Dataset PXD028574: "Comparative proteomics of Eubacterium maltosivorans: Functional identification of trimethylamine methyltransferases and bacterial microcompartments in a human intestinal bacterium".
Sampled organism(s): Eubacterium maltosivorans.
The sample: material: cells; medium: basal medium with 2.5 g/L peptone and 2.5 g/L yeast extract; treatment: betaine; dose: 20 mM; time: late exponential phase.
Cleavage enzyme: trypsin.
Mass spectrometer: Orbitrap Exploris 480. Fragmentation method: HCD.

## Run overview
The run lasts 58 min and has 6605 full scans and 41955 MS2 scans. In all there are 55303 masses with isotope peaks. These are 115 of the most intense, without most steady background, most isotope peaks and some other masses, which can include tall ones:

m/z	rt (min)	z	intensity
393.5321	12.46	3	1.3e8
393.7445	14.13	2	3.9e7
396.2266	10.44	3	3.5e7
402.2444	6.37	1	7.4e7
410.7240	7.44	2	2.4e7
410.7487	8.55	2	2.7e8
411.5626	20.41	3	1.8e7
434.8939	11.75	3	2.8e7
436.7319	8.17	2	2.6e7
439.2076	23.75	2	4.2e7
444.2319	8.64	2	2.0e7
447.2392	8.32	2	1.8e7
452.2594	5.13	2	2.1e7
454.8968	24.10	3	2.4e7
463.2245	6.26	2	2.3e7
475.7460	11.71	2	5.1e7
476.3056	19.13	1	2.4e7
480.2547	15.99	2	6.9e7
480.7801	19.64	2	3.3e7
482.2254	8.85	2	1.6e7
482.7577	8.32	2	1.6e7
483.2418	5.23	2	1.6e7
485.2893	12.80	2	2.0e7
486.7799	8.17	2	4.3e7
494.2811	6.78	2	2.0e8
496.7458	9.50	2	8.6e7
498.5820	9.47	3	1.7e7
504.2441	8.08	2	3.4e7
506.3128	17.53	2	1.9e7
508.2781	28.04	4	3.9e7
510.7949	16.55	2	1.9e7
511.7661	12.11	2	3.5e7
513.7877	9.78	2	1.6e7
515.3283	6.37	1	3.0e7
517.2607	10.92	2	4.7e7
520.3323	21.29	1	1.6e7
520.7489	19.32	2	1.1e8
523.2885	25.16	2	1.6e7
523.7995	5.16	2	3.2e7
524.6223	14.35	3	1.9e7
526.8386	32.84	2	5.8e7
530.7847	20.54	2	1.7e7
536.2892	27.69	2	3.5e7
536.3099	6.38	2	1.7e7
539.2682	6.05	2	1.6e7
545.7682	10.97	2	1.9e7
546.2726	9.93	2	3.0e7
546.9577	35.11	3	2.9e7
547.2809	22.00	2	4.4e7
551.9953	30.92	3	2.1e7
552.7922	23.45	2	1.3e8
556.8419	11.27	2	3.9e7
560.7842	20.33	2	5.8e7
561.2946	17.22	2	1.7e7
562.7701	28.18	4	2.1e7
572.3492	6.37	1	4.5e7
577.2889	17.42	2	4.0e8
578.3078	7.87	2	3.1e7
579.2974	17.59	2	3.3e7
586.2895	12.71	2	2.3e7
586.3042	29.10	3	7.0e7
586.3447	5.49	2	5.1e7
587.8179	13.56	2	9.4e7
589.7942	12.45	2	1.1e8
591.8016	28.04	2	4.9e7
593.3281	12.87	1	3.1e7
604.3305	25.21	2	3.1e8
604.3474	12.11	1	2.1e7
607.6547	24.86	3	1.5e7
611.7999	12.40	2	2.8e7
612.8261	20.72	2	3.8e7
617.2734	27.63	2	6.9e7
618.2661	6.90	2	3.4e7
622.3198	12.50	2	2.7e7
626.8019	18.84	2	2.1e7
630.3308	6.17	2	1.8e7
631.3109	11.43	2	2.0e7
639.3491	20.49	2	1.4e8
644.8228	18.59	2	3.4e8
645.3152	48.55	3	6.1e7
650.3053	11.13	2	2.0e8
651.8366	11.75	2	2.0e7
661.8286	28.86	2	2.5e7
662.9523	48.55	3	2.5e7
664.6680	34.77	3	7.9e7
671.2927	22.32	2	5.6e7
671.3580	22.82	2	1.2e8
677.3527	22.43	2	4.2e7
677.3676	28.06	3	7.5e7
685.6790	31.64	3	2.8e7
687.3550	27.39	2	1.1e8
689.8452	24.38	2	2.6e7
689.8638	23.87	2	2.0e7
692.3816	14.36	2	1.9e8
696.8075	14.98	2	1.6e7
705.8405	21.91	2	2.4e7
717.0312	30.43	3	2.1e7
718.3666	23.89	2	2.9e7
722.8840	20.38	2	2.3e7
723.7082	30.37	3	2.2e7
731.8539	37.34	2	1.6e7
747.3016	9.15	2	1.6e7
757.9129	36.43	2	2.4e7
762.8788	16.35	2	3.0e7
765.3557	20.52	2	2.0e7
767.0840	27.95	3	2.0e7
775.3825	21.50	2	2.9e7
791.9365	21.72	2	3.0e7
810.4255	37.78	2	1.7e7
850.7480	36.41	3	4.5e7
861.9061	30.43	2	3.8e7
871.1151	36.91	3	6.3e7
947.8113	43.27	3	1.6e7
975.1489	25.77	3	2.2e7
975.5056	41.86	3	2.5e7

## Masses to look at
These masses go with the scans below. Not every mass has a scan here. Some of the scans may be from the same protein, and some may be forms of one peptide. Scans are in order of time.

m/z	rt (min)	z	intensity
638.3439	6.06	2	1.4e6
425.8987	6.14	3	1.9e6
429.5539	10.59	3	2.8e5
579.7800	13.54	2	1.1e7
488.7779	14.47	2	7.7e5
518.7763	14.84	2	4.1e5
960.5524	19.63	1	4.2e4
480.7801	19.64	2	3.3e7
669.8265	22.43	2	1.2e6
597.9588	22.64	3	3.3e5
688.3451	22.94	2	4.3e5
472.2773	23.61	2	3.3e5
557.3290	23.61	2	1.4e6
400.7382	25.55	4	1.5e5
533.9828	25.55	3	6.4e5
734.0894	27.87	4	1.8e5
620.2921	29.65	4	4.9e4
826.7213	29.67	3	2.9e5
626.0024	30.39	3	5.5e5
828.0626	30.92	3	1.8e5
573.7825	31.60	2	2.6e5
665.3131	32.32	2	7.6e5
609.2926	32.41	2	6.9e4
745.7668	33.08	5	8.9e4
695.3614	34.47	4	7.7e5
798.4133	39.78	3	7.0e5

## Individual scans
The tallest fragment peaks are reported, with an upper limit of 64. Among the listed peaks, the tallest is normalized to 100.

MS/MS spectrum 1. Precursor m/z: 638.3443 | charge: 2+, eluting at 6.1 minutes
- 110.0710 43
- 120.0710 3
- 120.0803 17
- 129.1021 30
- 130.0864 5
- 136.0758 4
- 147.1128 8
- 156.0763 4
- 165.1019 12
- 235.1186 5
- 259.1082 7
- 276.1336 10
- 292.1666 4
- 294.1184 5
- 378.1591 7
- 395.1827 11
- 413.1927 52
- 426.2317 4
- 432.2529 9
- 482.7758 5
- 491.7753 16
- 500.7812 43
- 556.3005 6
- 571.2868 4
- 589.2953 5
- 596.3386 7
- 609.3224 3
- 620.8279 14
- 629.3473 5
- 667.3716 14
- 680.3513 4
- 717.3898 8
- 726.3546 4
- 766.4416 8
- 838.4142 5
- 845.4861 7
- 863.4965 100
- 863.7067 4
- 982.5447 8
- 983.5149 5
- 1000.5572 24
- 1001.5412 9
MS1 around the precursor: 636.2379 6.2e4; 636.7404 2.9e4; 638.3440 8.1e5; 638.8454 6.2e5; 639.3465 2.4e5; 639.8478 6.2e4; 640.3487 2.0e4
Ranking: {"FQHPVAGTYKK": "99%"}
Protein: GGGtGRT protein (CPZ25_016665, A0A4V1GMD3)
Assigned peaks:
* 863.4965 = y(8)
* 413.1927 = b(3)
* 500.7812 = y(9)++
* 110.0710 = immonium H
* 129.1021 = y(1)-H2O
* 1000.5572 = y(9)
* 120.0803 = immonium F
* 491.7753 = y(9)-H2O++
* 667.3716 = y(6)
* 395.1827 = b(3)-H2O
* 276.1336 = b(2)
* 432.2529 = y(8)++
* 766.4416 = y(7)
* 147.1128 = y(1)
* 982.5447 = y(9)-H2O
* 259.1082 = b(2)-NH3
* 845.4861 = y(8)-H2O
* 596.3386 = y(5)
* 556.3005 = y(10)-NH3++
* 983.5149 = y(9)-NH3
* 130.0864 = y(1)-NH3
* 589.2953 = internal PVAGTY
* 629.3473 = p-H2O++
* 235.1186 = internal HP
* 838.4142 = b(8)
* 292.1666 = internal YK
* 426.2317 = internal PVAGT
* 680.3513 = b(6)
* 136.0758 = immonium Y

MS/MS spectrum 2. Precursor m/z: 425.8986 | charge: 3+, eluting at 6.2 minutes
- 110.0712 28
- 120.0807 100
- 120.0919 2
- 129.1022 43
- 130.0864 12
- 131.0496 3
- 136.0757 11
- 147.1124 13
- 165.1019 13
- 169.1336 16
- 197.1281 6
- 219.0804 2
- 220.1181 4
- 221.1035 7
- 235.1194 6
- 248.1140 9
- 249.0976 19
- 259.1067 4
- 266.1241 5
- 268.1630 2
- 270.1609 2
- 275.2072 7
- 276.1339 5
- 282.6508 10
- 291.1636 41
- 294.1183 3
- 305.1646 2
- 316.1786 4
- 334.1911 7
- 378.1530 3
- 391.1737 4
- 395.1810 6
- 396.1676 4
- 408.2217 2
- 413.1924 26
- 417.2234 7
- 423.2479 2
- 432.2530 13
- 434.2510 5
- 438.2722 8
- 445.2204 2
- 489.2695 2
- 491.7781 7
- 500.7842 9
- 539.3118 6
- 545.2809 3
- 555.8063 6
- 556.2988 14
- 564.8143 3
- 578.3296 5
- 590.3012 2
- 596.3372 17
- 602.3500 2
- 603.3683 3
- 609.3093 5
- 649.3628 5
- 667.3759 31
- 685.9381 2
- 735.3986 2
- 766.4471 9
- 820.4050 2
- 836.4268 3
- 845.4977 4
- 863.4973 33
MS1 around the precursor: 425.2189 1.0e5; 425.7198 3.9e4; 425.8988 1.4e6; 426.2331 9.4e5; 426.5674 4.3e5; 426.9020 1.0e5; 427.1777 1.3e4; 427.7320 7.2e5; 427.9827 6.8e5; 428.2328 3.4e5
Same neutral mass as scan 1, at another charge and at about the same time. Shared peaks include that scan's b(3), y(1), y(5), y(6), y(7), y(8), y(8)++ and y(9)++.
Ranking: {"FQHPVAGTYKK": "99%"}
Protein: GGGtGRT protein (CPZ25_016665, A0A4V1GMD3)
Assigned peaks:
* 120.0807 = immonium F
* 129.1022 = y(1)-H2O
* 863.4973 = y(8)
* 667.3759 = y(6)
* 110.0712 = immonium H
* 413.1924 = b(3)
* 596.3372 = y(5)
* 169.1336 = internal PV-CO
* 432.2530 = y(8)++
* 147.1124 = y(1)
* 130.0864 = y(1)-NH3
* 136.0757 = immonium Y
* 500.7842 = y(9)++
* 766.4471 = y(7)
* 438.2722 = y(3)
* 275.2072 = y(2)
* 334.1911 = y(6)++
* 491.7781 = y(9)-H2O++
* 197.1281 = internal PV
* 395.1810 = b(3)-H2O
* 555.8063 = y(10)-H2O++
* 235.1194 = internal HP
* 539.3118 = y(4)
* 266.1241 = internal QH
* 276.1339 = b(2)
* 609.3093 = b(5)
* 649.3628 = y(6)-H2O
* 578.3296 = y(5)-H2O
* 259.1067 = b(2)-NH3
* 396.1676 = b(3)-NH3
* 845.4977 = y(8)-H2O
* 564.8143 = y(10)++
* 423.2479 = y(8)-H2O++
* 305.1646 = b(5)++
* 820.4050 = b(8)-H2O
* 268.1630 = internal PVA
* 270.1609 = y(4)++

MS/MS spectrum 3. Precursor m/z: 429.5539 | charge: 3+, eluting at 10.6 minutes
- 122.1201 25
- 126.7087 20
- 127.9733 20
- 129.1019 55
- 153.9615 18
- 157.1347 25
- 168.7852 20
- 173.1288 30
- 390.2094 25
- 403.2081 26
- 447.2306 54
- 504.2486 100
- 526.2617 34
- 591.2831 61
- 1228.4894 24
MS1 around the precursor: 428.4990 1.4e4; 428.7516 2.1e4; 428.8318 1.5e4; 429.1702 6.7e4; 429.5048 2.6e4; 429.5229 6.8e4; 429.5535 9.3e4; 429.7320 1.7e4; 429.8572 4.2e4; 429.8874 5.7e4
Ranking: {"KYFSVASGGGTGR": "90%"}
Protein: GGGtGRT protein (CPZ25_016665, A0A4V1GMD3)
Assigned peaks:
* 504.2486 = y(6)
* 591.2831 = y(7)
* 447.2306 = y(5)
* 526.2617 = b(4)
* 390.2094 = y(4)

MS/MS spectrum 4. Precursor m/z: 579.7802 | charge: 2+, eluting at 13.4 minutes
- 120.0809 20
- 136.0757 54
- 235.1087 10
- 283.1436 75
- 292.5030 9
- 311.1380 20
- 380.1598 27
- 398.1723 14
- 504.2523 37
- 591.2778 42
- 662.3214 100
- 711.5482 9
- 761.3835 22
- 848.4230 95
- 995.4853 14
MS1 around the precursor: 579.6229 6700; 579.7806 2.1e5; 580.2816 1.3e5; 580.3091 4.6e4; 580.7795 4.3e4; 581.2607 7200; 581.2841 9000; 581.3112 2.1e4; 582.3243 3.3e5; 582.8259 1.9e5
Relative to scan 3, the neutral mass is about 128.09 Da lighter. The peaks in common include scan 3's y(6) and y(7). Moved by the same mass: scan 3's b(4) to 398.1723 (b(3) here).
Ranking: {"YFSVASGGGTGR": "99%"}
Protein: GGGtGRT protein (CPZ25_016665, A0A4V1GMD3)
Assigned peaks:
* 662.3214 = y(8)
* 848.4230 = y(10)
* 283.1436 = a(2)
* 136.0757 = immonium Y
* 591.2778 = y(7)
* 504.2523 = y(6)
* 380.1598 = b(3)-H2O
* 761.3835 = y(9)
* 120.0809 = immonium F
* 311.1380 = b(2)
* 995.4853 = y(11)
* 398.1723 = b(3)
* 235.1087 = internal FS

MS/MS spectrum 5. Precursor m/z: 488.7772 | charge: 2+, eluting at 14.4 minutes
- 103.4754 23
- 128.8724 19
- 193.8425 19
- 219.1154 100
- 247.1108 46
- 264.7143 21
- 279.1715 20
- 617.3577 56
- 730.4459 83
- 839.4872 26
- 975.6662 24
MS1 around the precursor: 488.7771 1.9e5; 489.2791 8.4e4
Ranking: {"M[+15.9949]VISGNVLK": "90%"}
Protein: Acyl-CoA dehydrogenase (CPZ25_015210, A0A4P9CAK9)
Assigned peaks:
* 219.1154 = a(2)
* 730.4459 = y(7)
* 617.3577 = y(6)
* 247.1108 = b(2)

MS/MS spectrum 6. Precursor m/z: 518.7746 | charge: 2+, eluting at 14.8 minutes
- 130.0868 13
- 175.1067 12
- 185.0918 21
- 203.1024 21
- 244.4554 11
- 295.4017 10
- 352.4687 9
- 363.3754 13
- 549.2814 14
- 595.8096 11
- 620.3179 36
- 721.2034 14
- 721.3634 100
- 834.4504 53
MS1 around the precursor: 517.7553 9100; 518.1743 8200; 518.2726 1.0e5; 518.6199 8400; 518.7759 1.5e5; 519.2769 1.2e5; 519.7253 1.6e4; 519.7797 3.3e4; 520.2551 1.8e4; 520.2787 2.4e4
Ranking: {"TTITAC[+71.0371]LSR": "70%"}
Protein: Carbon monoxide dehydrogenase (CPZ25_018710, A0A4P9CC58), if the peptide is right
Assigned peaks:
* 721.3634 = y(6)
* 834.4504 = y(7)
* 620.3179 = y(5)
* 203.1024 = b(2)
* 185.0918 = b(2)-H2O
* 549.2814 = y(4)
* 175.1067 = a(2)

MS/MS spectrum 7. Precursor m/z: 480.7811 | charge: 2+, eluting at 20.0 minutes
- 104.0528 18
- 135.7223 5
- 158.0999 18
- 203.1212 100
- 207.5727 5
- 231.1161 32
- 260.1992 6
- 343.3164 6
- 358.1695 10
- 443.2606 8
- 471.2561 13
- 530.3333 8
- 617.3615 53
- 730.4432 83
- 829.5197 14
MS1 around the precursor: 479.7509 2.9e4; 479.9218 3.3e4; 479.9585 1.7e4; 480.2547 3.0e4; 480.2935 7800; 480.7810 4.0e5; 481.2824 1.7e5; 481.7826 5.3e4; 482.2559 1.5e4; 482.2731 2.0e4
Compared with scan 5, this peptide measures about 15.99 Da lighter. Shared peaks include scan 5's y(6) and y(7). Moved by the same mass: that scan's b(2) to 231.1161.
Ranking: {"MVISGNVLK": "99%"}
Protein: Acyl-CoA dehydrogenase (CPZ25_015210, A0A4P9CAK9)
Assigned peaks:
* 203.1212 = a(2)
* 730.4432 = y(7)
* 617.3615 = y(6)
* 231.1161 = b(2)
* 104.0528 = immonium M
* 829.5197 = y(8)
* 530.3333 = y(5)
* 260.1992 = y(2)

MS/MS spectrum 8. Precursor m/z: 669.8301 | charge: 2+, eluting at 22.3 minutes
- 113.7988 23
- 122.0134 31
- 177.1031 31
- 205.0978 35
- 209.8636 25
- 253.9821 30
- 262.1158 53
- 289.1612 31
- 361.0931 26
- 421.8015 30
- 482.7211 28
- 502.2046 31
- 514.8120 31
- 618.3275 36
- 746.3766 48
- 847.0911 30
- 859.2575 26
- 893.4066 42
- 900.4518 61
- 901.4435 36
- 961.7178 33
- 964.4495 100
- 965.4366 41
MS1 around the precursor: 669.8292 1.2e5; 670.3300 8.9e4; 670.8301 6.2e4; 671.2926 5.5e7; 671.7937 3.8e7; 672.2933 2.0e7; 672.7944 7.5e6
Ranking: {"GFGIAM[+15.9949]QTLDGGR": "99%"}
Protein: Acyl-CoA dehydrogenase (CPZ25_015210, A0A4P9CAK9)
Assigned peaks:
* 964.4495 = y(9)
* 900.4518 = y(9)-CH4SO
* 262.1158 = b(3)
* 746.3766 = y(7)
* 893.4066 = y(8)
* 618.3275 = y(6)
* 205.0978 = b(2)
* 289.1612 = y(3)
* 177.1031 = a(2)
* 482.7211 = y(9)++

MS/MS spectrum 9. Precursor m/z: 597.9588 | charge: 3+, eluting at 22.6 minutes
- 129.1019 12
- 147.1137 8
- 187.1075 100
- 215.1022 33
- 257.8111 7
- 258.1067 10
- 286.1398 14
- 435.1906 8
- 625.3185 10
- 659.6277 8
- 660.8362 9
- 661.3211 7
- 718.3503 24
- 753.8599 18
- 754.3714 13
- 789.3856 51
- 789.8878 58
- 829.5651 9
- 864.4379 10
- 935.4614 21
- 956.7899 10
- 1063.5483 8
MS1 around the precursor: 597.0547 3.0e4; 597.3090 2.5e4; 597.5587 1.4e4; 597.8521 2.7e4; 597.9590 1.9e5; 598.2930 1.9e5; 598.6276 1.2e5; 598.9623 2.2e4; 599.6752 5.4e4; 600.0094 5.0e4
Ranking: {"DVAADAADKASDTIDSVK": "99%"}
Protein: YtxH domain-containing protein (CPZ25_016915, A0A4P9CBE9)
Assigned peaks:
* 187.1075 = a(2)
* 789.8878 = y(16)++ 13C
* 789.3856 = y(16)++
* 215.1022 = b(2)
* 718.3503 = y(14)++
* 935.4614 = y(9)
* 753.8599 = y(15)++
* 286.1398 = b(3)
* 129.1019 = y(1)-H2O
* 625.3185 = y(12)++
* 864.4379 = y(8)
* 258.1067 = internal AAD
* 660.8362 = y(13)++
* 1063.5483 = y(10)
* 147.1137 = y(1)

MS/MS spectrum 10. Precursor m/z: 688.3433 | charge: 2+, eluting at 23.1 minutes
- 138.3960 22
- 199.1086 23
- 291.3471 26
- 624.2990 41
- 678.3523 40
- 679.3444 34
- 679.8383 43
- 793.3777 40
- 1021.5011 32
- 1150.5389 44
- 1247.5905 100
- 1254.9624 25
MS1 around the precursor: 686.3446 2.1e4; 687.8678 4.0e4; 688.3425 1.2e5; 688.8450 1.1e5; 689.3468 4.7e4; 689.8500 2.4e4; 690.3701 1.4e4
Ranking: {"KPEDIDFLNER": "99%"}
Protein: Carbon monoxide dehydrogenase (CPZ25_018710, A0A4P9CC58)
Assigned peaks:
* 1247.5905 = y(10)
* 1150.5389 = y(9)
* 679.8383 = p-NH3++
* 624.2990 = y(10)++
* 678.3523 = y(5)
* 793.3777 = y(6)
* 679.3444 = p-H2O++
* 1021.5011 = y(8)

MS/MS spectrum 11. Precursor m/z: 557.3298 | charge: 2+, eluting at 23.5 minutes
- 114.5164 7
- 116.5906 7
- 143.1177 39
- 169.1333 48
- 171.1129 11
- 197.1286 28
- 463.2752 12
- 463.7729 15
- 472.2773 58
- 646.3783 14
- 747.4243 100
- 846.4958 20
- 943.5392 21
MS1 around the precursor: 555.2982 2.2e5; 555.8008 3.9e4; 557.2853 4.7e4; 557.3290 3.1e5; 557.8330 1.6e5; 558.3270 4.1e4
Ranking: {"GIPVTTIDGIK": "90%"}
Protein: FAD/NAD(P)-binding oxidoreductase (CPZ25_014625, A0A4P9CA88)
Assigned peaks:
* 747.4243 = y(7)
* 472.2773 = y(9)++
* 169.1333 = internal PV-CO
* 143.1177 = a(2)
* 197.1286 = internal PV
* 943.5392 = y(9)
* 846.4958 = y(8)
* 646.3783 = y(6)
* 463.2752 = y(9)-H2O++
* 171.1129 = b(2)

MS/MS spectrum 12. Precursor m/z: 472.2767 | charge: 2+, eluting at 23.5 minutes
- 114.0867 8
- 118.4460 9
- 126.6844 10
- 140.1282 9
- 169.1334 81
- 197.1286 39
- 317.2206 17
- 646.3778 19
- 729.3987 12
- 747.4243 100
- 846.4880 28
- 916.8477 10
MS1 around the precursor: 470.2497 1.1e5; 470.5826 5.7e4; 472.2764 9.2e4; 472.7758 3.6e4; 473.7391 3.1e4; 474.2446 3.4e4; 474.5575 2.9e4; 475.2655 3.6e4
Against scan 11, the neutral mass is about 170.11 Da lighter. The two peak together, so the shorter may have broken off the longer in the ion source. Shared peaks include that scan's y(6), y(7) and y(8).
Ranking: {"PVTTIDGIK": "99%"}
Protein: FAD/NAD(P)-binding oxidoreductase (CPZ25_014625, A0A4P9CA88)
Assigned peaks:
* 747.4243 = y(7)
* 169.1334 = a(2)
* 197.1286 = b(2)
* 846.4880 = y(8)
* 646.3778 = y(6)
* 317.2206 = y(3)

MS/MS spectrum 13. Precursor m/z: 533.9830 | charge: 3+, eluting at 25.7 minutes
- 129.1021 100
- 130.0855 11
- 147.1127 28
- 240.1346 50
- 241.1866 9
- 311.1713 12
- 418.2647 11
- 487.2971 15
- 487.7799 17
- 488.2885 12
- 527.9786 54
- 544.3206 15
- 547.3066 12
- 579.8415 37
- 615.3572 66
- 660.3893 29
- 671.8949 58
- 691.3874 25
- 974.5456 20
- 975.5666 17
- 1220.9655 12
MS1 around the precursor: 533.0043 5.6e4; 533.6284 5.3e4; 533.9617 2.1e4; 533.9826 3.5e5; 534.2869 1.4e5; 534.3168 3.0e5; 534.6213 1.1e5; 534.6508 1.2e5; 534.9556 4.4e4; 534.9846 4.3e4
Ranking: {"EKIAALGEKIEATVK": "99%"}
Protein: Carbon monoxide dehydrogenase (CPZ25_018710, A0A4P9CC58)
Assigned peaks:
* 129.1021 = y(1)-H2O
* 615.3572 = y(12)++
* 671.8949 = y(13)++
* 527.9786 = p-H2O+++
* 240.1346 = b(2)-H2O
* 579.8415 = y(11)++
* 660.3893 = y(6)
* 147.1127 = y(1)
* 974.5456 = y(9)
* 487.7799 = y(9)++
* 544.3206 = y(10)++
* 547.3066 = y(5)
* 130.0855 = y(1)-NH3
* 418.2647 = y(4)

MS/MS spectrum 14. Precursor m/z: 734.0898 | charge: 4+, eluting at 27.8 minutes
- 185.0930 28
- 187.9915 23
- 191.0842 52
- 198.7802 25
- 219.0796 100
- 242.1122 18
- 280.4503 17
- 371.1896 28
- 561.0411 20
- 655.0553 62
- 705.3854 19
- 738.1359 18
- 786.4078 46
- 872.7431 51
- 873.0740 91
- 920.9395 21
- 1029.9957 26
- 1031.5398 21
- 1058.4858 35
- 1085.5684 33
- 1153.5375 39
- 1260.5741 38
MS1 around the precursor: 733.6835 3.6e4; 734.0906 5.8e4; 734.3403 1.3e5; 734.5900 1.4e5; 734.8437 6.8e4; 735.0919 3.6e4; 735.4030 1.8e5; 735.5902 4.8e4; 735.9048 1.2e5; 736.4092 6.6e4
Ranking: {"SMVPSGASTGAFEAVELRDGDDSRYMGK": "60%"}
Protein: Enolase (eno, A0A4P9C965), if the peptide is right
Assigned peaks:
* 219.0796 = b(2)
* 873.0740 = y(25)+++ 13C
* 191.0842 = a(2)
* 872.7431 = y(25)+++
* 1058.4858 = y(19)++
* 371.1896 = y(6)++
* 1029.9957 = y(18)++
* 920.9395 = y(16)++
* 242.1122 = internal PSG

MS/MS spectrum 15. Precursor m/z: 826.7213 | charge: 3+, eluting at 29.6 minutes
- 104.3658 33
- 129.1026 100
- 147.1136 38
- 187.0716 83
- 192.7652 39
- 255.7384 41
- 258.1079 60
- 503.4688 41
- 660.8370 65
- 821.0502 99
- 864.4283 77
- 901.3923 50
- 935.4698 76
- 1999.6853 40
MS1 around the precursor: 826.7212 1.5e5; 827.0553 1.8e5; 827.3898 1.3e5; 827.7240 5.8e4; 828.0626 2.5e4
Relative to scan 9, the neutral mass is about 686.29 Da heavier. Recurring here: scan 9's y(1), y(8), y(9) and y(13)++. Moved by the same mass: that scan's b(2) to 901.3923 (b(9) here).
Ranking: {"DAADDAKDVAADAADKASDTIDSVK": "90%"}
Protein: YtxH domain-containing protein (CPZ25_016915, A0A4P9CBE9)
Assigned peaks:
* 129.1026 = y(1)-H2O
* 821.0502 = p-NH3+++
* 187.0716 = b(2)
* 864.4283 = y(8)
* 935.4698 = y(9)
* 660.8370 = y(13)++
* 258.1079 = b(3)
* 901.3923 = b(9)
* 147.1136 = y(1)

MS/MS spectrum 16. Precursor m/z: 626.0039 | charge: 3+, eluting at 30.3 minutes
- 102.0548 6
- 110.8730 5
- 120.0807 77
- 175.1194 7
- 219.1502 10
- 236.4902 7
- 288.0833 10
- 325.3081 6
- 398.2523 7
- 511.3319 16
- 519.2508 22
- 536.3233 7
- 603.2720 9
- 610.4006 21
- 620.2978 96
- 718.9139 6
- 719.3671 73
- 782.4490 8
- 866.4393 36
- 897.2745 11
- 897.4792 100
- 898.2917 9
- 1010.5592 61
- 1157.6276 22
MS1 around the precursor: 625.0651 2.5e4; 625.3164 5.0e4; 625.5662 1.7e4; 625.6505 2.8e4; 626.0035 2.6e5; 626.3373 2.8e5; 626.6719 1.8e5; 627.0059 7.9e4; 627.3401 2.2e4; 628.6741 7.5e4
Ranking: {"RIQLVGDDLFVTNTER": "99%"}
Protein: Enolase (eno, A0A4P9C965)
Assigned peaks:
* 897.4792 = b(8)
* 620.2978 = y(5)
* 120.0807 = immonium F
* 719.3671 = y(6)
* 1010.5592 = b(9)
* 866.4393 = y(7)
* 1157.6276 = b(10)
* 519.2508 = y(4)
* 610.4006 = b(5)
* 511.3319 = b(4)
* 288.0833 = internal GDD
* 603.2720 = y(5)-NH3
* 782.4490 = b(7)
* 398.2523 = b(3)
* 175.1194 = y(1)
* 102.0548 = immonium E

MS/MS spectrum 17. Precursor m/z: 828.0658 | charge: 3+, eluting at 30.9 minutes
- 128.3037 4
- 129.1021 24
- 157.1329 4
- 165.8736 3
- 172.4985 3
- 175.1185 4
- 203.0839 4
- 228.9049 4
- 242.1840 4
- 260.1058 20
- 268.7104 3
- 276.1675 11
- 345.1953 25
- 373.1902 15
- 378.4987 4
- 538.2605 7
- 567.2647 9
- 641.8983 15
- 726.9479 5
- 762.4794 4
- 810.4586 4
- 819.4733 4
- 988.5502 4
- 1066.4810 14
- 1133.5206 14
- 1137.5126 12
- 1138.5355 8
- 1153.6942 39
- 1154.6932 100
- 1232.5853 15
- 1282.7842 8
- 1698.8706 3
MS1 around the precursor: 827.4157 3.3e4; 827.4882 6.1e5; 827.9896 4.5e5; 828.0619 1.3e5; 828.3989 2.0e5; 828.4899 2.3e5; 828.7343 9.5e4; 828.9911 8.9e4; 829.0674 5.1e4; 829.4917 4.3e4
Ranking: {"AIERTENGFDVIAGEDQVFDTR": "90%"}
Protein: FAD/NAD(P)-binding oxidoreductase (CPZ25_014625, A0A4P9CA88)
Assigned peaks:
* 1232.5853 = b(11)
* 1066.4810 = y(9)
* 1133.5206 = b(10)
* 1137.5126 = y(10)
* 276.1675 = y(2)
* 567.2647 = b(10)++
* 538.2605 = y(4)
* 175.1185 = y(1)
* 157.1329 = a(2)

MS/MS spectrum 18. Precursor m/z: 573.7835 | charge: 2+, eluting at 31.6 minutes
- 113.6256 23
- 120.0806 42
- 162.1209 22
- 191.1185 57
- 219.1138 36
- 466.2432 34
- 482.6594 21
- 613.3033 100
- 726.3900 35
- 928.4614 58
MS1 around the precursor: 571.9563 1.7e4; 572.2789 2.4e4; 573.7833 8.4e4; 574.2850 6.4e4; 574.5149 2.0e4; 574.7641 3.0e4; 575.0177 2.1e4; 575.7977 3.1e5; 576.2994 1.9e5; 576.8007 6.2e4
Ranking: {"AFDSIFGYAR": "90%"}
Protein: 4-hydroxy-tetrahydrodipicolinate reductase (dapB, A0A4P9CD23)
Assigned peaks:
* 613.3033 = y(5)
* 928.4614 = y(8)
* 191.1185 = a(2)
* 120.0806 = immonium F
* 219.1138 = b(2)
* 726.3900 = y(6)
* 466.2432 = y(4)

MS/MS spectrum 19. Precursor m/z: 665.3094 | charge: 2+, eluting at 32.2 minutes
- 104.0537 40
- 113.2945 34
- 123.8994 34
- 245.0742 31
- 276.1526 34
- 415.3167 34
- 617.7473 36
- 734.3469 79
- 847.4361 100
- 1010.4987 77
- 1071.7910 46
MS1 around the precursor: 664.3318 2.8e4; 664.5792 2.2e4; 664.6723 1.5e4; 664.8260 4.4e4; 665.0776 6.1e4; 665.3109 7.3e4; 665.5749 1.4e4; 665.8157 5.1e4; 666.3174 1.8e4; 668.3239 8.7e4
Ranking: {"MSTYIEDIMAR": "90%"}
Protein: Enolase (eno, A0A4P9C965)
Assigned peaks:
* 847.4361 = y(7)
* 734.3469 = y(6)
* 1010.4987 = y(8)
* 104.0537 = immonium M

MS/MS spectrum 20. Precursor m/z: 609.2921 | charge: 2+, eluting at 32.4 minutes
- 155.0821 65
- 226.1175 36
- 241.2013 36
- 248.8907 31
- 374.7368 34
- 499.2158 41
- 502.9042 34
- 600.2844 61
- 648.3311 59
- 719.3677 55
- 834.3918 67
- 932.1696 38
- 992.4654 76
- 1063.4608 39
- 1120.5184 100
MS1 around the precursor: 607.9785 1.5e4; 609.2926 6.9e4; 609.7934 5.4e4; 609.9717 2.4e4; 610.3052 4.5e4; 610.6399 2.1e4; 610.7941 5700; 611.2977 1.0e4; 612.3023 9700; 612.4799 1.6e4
Ranking: {"PGAGTDASGQQTK": "99%"}
Protein: Acyl-CoA dehydrogenase (CPZ25_015210, A0A4P9CAK9)
Assigned peaks:
* 1120.5184 = y(12)
* 992.4654 = y(10)
* 834.3918 = y(8)
* 155.0821 = b(2)
* 600.2844 = p-H2O++
* 648.3311 = y(6)
* 719.3677 = y(7)
* 499.2158 = b(6)
* 226.1175 = b(3)

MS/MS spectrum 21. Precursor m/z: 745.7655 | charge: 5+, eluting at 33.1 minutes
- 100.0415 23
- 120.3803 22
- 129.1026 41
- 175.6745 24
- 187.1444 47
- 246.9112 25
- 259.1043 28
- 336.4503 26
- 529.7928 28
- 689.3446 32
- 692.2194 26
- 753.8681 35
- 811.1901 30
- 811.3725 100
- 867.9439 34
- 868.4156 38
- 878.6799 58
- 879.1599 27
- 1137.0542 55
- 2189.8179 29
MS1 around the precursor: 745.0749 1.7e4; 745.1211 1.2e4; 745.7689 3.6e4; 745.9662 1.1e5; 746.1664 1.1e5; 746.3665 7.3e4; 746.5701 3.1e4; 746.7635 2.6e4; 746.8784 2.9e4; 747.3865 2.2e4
Ranking: {"TLYREFAENEAKPIAQEIDEEERFPQETVDK": "60%"}
Protein: Acyl-CoA dehydrogenase (CPZ25_015210, A0A4P9CAK9), if the peptide is right
Assigned peaks:
* 811.3725 = y(13)++
* 1137.0542 = y(19)++
* 187.1444 = a(2)
* 129.1026 = y(1)-H2O
* 753.8681 = y(12)++
* 689.3446 = y(11)++

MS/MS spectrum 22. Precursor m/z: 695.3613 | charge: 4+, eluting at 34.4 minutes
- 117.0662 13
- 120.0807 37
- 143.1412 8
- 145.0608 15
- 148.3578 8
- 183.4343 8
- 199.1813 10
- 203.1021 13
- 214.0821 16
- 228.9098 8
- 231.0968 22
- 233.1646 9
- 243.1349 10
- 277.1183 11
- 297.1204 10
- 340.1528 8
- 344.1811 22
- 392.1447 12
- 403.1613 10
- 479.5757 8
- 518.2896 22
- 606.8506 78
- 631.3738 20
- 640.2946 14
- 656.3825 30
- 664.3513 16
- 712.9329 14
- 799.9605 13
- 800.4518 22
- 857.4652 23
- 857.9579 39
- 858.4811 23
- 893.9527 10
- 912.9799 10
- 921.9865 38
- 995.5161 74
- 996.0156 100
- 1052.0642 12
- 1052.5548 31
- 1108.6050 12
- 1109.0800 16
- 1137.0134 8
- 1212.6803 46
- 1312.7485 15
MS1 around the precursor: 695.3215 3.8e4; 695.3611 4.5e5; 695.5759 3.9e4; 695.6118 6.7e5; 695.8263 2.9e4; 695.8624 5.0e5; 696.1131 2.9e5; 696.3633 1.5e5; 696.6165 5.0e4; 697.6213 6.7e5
Ranking: {"GSSTTELIFEDC[+71.0371]IVPKENLLGKEGK": "90%"}
Protein: Acyl-CoA dehydrogenase (CPZ25_015210, A0A4P9CAK9)
Assigned peaks:
* 996.0156 = y(17)++ 13C
* 606.8506 = y(11)++
* 995.5161 = y(17)++
* 1212.6803 = y(11)
* 921.9865 = y(16)++
* 120.0807 = immonium F
* 656.3825 = y(12)++
* 857.4652 = y(15)++
* 518.2896 = y(5)
* 231.0968 = internal TE
* 344.1811 = internal TEL
* 631.3738 = y(6)
* 214.0821 = b(3)-H2O
* 145.0608 = b(2)
* 712.9329 = y(13)++
* 117.0662 = a(2)
* 203.1021 = internal TT
* 799.9605 = y(14)++
* 1108.6050 = y(19)++
* 392.1447 = internal FED
* 1052.0642 = y(18)++
* 277.1183 = internal FE
* 912.9799 = y(16)-H2O++
* 243.1349 = internal EL

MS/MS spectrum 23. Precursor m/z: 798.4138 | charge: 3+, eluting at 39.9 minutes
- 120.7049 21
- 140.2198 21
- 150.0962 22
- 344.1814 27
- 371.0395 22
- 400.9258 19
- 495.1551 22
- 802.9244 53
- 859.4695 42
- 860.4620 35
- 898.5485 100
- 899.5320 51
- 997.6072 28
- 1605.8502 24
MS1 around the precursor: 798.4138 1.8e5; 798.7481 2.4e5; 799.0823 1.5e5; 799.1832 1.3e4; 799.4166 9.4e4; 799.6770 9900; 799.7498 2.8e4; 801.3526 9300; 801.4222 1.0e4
Ranking: {"GSSTTELIFEDCIVPKENLLGK": "60%"}
Protein: Acyl-CoA dehydrogenase (CPZ25_015210, A0A4P9CAK9), if the peptide is right
Assigned peaks:
* 898.5485 = y(8)
* 802.9244 = y(14)++
* 859.4695 = y(15)++
* 997.6072 = y(9)
* 344.1814 = internal TEL
* 495.1551 = internal FEDC

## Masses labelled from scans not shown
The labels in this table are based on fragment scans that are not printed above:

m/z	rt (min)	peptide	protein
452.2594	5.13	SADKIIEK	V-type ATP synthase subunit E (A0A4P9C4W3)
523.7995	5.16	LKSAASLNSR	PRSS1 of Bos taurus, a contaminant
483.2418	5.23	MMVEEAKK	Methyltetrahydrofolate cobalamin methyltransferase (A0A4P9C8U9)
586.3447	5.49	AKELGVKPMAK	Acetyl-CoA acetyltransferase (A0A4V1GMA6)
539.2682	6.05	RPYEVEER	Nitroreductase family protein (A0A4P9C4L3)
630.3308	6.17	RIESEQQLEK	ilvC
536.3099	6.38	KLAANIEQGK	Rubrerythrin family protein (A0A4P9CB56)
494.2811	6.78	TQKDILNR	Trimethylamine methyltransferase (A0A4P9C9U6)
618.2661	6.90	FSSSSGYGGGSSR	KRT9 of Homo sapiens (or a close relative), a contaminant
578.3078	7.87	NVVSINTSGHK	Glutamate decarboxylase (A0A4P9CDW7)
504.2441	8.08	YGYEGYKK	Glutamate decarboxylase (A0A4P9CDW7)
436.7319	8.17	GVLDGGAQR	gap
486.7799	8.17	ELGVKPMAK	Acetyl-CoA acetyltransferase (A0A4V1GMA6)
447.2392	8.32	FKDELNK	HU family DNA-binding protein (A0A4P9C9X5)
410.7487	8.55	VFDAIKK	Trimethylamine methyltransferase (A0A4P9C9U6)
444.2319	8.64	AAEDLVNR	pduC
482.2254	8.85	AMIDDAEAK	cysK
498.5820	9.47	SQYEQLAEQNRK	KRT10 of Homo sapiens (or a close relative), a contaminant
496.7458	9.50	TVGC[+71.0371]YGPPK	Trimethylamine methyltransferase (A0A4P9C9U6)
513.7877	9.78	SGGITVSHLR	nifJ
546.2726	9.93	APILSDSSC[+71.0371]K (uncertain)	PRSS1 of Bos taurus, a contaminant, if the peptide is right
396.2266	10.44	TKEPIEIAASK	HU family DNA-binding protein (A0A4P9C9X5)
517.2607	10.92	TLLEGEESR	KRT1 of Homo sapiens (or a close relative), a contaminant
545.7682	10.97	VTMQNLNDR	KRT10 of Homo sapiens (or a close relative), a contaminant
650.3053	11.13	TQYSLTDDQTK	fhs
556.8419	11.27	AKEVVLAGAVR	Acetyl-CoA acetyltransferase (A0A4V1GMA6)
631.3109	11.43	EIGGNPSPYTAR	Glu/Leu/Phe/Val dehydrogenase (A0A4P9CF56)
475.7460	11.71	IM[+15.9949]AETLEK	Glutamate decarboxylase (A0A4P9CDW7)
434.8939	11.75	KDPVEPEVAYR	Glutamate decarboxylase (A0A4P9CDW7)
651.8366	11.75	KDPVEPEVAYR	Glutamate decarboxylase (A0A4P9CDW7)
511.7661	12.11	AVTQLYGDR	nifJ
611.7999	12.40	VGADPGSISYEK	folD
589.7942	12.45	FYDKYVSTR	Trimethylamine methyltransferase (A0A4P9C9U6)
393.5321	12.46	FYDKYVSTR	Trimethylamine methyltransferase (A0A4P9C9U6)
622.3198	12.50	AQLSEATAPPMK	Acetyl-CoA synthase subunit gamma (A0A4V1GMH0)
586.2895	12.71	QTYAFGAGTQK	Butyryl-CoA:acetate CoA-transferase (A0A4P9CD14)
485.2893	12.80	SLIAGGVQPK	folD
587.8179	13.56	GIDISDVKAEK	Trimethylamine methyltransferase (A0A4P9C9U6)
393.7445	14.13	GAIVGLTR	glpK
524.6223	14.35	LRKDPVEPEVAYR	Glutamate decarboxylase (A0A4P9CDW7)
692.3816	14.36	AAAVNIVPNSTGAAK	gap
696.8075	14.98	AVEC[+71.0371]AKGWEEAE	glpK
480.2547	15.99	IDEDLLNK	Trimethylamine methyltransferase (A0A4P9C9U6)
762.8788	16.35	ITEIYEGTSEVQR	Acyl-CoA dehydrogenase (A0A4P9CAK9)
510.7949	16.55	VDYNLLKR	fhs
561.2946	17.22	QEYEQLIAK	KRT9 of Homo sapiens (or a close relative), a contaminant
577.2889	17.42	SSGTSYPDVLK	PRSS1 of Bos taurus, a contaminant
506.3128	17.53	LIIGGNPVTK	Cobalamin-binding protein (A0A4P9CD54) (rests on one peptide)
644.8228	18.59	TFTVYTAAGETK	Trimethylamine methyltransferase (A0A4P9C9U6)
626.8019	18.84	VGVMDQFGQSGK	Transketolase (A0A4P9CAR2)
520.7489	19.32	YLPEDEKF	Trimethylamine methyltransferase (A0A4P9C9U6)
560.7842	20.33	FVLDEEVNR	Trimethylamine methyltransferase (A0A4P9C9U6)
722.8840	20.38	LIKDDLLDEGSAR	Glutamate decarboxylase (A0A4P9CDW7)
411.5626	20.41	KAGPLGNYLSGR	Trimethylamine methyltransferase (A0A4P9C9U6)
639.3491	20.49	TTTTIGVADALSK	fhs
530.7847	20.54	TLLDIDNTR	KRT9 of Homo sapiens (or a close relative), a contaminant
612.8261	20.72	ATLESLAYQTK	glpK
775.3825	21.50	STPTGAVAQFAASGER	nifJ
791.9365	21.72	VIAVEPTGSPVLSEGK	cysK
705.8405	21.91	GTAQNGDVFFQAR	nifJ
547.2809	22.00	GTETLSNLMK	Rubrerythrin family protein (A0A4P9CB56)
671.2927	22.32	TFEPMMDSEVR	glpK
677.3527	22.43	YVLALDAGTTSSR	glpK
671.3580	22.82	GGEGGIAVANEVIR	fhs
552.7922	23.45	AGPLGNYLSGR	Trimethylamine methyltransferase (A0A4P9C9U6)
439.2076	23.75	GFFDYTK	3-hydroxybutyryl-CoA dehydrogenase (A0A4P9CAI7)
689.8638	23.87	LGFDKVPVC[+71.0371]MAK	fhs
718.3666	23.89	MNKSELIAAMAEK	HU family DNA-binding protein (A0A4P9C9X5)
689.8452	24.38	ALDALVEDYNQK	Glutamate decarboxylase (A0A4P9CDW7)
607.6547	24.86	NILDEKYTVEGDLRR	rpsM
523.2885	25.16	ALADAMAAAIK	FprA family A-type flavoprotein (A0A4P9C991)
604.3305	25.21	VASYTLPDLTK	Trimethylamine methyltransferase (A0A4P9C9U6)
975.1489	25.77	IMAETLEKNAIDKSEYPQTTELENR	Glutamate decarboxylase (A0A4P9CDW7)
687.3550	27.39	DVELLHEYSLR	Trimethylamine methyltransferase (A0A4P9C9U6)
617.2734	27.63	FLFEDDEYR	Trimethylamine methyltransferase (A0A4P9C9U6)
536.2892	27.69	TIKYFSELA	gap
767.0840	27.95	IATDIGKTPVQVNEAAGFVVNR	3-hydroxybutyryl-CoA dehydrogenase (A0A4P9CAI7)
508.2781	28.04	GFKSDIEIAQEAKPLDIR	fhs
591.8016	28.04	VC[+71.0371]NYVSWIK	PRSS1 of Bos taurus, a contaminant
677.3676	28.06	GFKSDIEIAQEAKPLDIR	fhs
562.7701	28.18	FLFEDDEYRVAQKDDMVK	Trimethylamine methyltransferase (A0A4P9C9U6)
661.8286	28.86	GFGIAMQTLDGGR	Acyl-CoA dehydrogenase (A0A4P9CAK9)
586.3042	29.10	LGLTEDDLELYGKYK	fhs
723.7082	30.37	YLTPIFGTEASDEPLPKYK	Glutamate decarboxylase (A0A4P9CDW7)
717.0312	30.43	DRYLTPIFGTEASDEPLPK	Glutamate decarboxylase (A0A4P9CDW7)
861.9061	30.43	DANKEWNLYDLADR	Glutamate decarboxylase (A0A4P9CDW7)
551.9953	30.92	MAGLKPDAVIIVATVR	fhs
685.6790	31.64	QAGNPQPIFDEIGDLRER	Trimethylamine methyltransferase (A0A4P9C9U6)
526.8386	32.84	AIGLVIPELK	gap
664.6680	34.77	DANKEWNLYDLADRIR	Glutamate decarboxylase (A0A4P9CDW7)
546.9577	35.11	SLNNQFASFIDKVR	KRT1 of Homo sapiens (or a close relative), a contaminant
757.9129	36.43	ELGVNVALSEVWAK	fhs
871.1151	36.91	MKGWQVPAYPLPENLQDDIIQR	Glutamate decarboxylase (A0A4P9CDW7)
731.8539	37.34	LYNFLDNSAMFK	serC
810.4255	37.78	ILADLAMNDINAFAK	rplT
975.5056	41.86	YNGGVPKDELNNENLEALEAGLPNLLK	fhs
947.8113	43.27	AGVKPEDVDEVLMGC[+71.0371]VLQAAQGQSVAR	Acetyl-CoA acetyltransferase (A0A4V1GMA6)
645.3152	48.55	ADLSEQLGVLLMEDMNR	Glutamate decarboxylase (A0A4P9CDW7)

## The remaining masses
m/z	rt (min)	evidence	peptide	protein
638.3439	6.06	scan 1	FQHPVAGTYKK	GGGtGRT protein (A0A4V1GMD3)
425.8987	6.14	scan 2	FQHPVAGTYKK	GGGtGRT protein (A0A4V1GMD3)
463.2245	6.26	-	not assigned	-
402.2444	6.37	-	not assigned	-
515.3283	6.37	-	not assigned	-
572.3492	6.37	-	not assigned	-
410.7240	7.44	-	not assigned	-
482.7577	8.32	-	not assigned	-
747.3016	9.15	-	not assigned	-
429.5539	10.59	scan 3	KYFSVASGGGTGR	GGGtGRT protein (A0A4V1GMD3)
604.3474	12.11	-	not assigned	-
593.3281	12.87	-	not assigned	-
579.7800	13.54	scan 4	YFSVASGGGTGR	GGGtGRT protein (A0A4V1GMD3)
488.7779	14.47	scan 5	M[+15.9949]VISGNVLK	Acyl-CoA dehydrogenase (A0A4P9CAK9)
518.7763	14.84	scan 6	TTITAC[+71.0371]LSR (uncertain)	Carbon monoxide dehydrogenase (A0A4P9CC58), if the peptide is right
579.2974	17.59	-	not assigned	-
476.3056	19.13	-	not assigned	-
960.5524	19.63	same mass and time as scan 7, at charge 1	MVISGNVLK	Acyl-CoA dehydrogenase (A0A4P9CAK9)
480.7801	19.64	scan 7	MVISGNVLK	Acyl-CoA dehydrogenase (A0A4P9CAK9)
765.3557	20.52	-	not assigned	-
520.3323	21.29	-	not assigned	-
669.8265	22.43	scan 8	GFGIAM[+15.9949]QTLDGGR	Acyl-CoA dehydrogenase (A0A4P9CAK9)
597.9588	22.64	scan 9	DVAADAADKASDTIDSVK	YtxH domain-containing protein (A0A4P9CBE9)
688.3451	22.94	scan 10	KPEDIDFLNER	Carbon monoxide dehydrogenase (A0A4P9CC58)
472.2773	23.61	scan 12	PVTTIDGIK	FAD/NAD(P)-binding oxidoreductase (A0A4P9CA88)
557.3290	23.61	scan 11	GIPVTTIDGIK	FAD/NAD(P)-binding oxidoreductase (A0A4P9CA88)
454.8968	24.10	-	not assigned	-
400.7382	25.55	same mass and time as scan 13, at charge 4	EKIAALGEKIEATVK	Carbon monoxide dehydrogenase (A0A4P9CC58)
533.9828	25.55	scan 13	EKIAALGEKIEATVK	Carbon monoxide dehydrogenase (A0A4P9CC58)
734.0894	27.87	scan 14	SMVPSGASTGAFEAVELRDGDDSRYMGK (uncertain)	eno, if the peptide is right
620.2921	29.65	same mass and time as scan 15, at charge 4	DAADDAKDVAADAADKASDTIDSVK	YtxH domain-containing protein (A0A4P9CBE9)
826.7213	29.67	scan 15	DAADDAKDVAADAADKASDTIDSVK	YtxH domain-containing protein (A0A4P9CBE9)
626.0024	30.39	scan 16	RIQLVGDDLFVTNTER	eno
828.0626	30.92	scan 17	AIERTENGFDVIAGEDQVFDTR	FAD/NAD(P)-binding oxidoreductase (A0A4P9CA88)
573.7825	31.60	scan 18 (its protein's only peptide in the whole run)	AFDSIFGYAR	dapB (rests on one peptide)
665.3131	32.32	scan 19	MSTYIEDIMAR	eno
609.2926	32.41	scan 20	PGAGTDASGQQTK	Acyl-CoA dehydrogenase (A0A4P9CAK9)
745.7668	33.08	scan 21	TLYREFAENEAKPIAQEIDEEERFPQETVDK (uncertain)	Acyl-CoA dehydrogenase (A0A4P9CAK9), if the peptide is right
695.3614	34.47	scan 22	GSSTTELIFEDC[+71.0371]IVPKENLLGKEGK	Acyl-CoA dehydrogenase (A0A4P9CAK9)
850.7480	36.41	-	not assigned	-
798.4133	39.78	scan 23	GSSTTELIFEDCIVPKENLLGK (uncertain)	Acyl-CoA dehydrogenase (A0A4P9CAK9), if the peptide is right
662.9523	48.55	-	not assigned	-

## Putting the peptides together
- Scans 1, 2, 3 and 4: 3 peptides of GGGtGRT protein (CPZ25_016665, A0A4V1GMD3). These scans cover residues 234-244 and 252-264 of its 332 residues.
- Scans 5, 7, 8, 20 and 22: 4 peptides of Acyl-CoA dehydrogenase (CPZ25_015210, A0A4P9CAK9). These scans cover residues 128-140, 206-243 and 371-379 of its 379 residues. Scans 21 and 23 may belong here too.
- Scans 9 and 15: 2 peptides of YtxH domain-containing protein (CPZ25_016915, A0A4P9CBE9). These scans cover residues 128-152 of its 161 residues.
- Scans 10 and 13: 2 peptides of Carbon monoxide dehydrogenase (CPZ25_018710, A0A4P9CC58). These scans cover residues 199-209 and 243-257 of its 260 residues. Scan 6 may belong here too.
- Scans 11, 12 and 17: 3 peptides of FAD/NAD(P)-binding oxidoreductase (CPZ25_014625, A0A4P9CA88). These scans cover residues 174-195 and 418-428 of its 489 residues.
- Scans 16 and 19: 2 peptides of Enolase (eno, A0A4P9C965). These scans cover residues 1-11 and 308-323 of its 431 residues. Scan 14 may belong here too.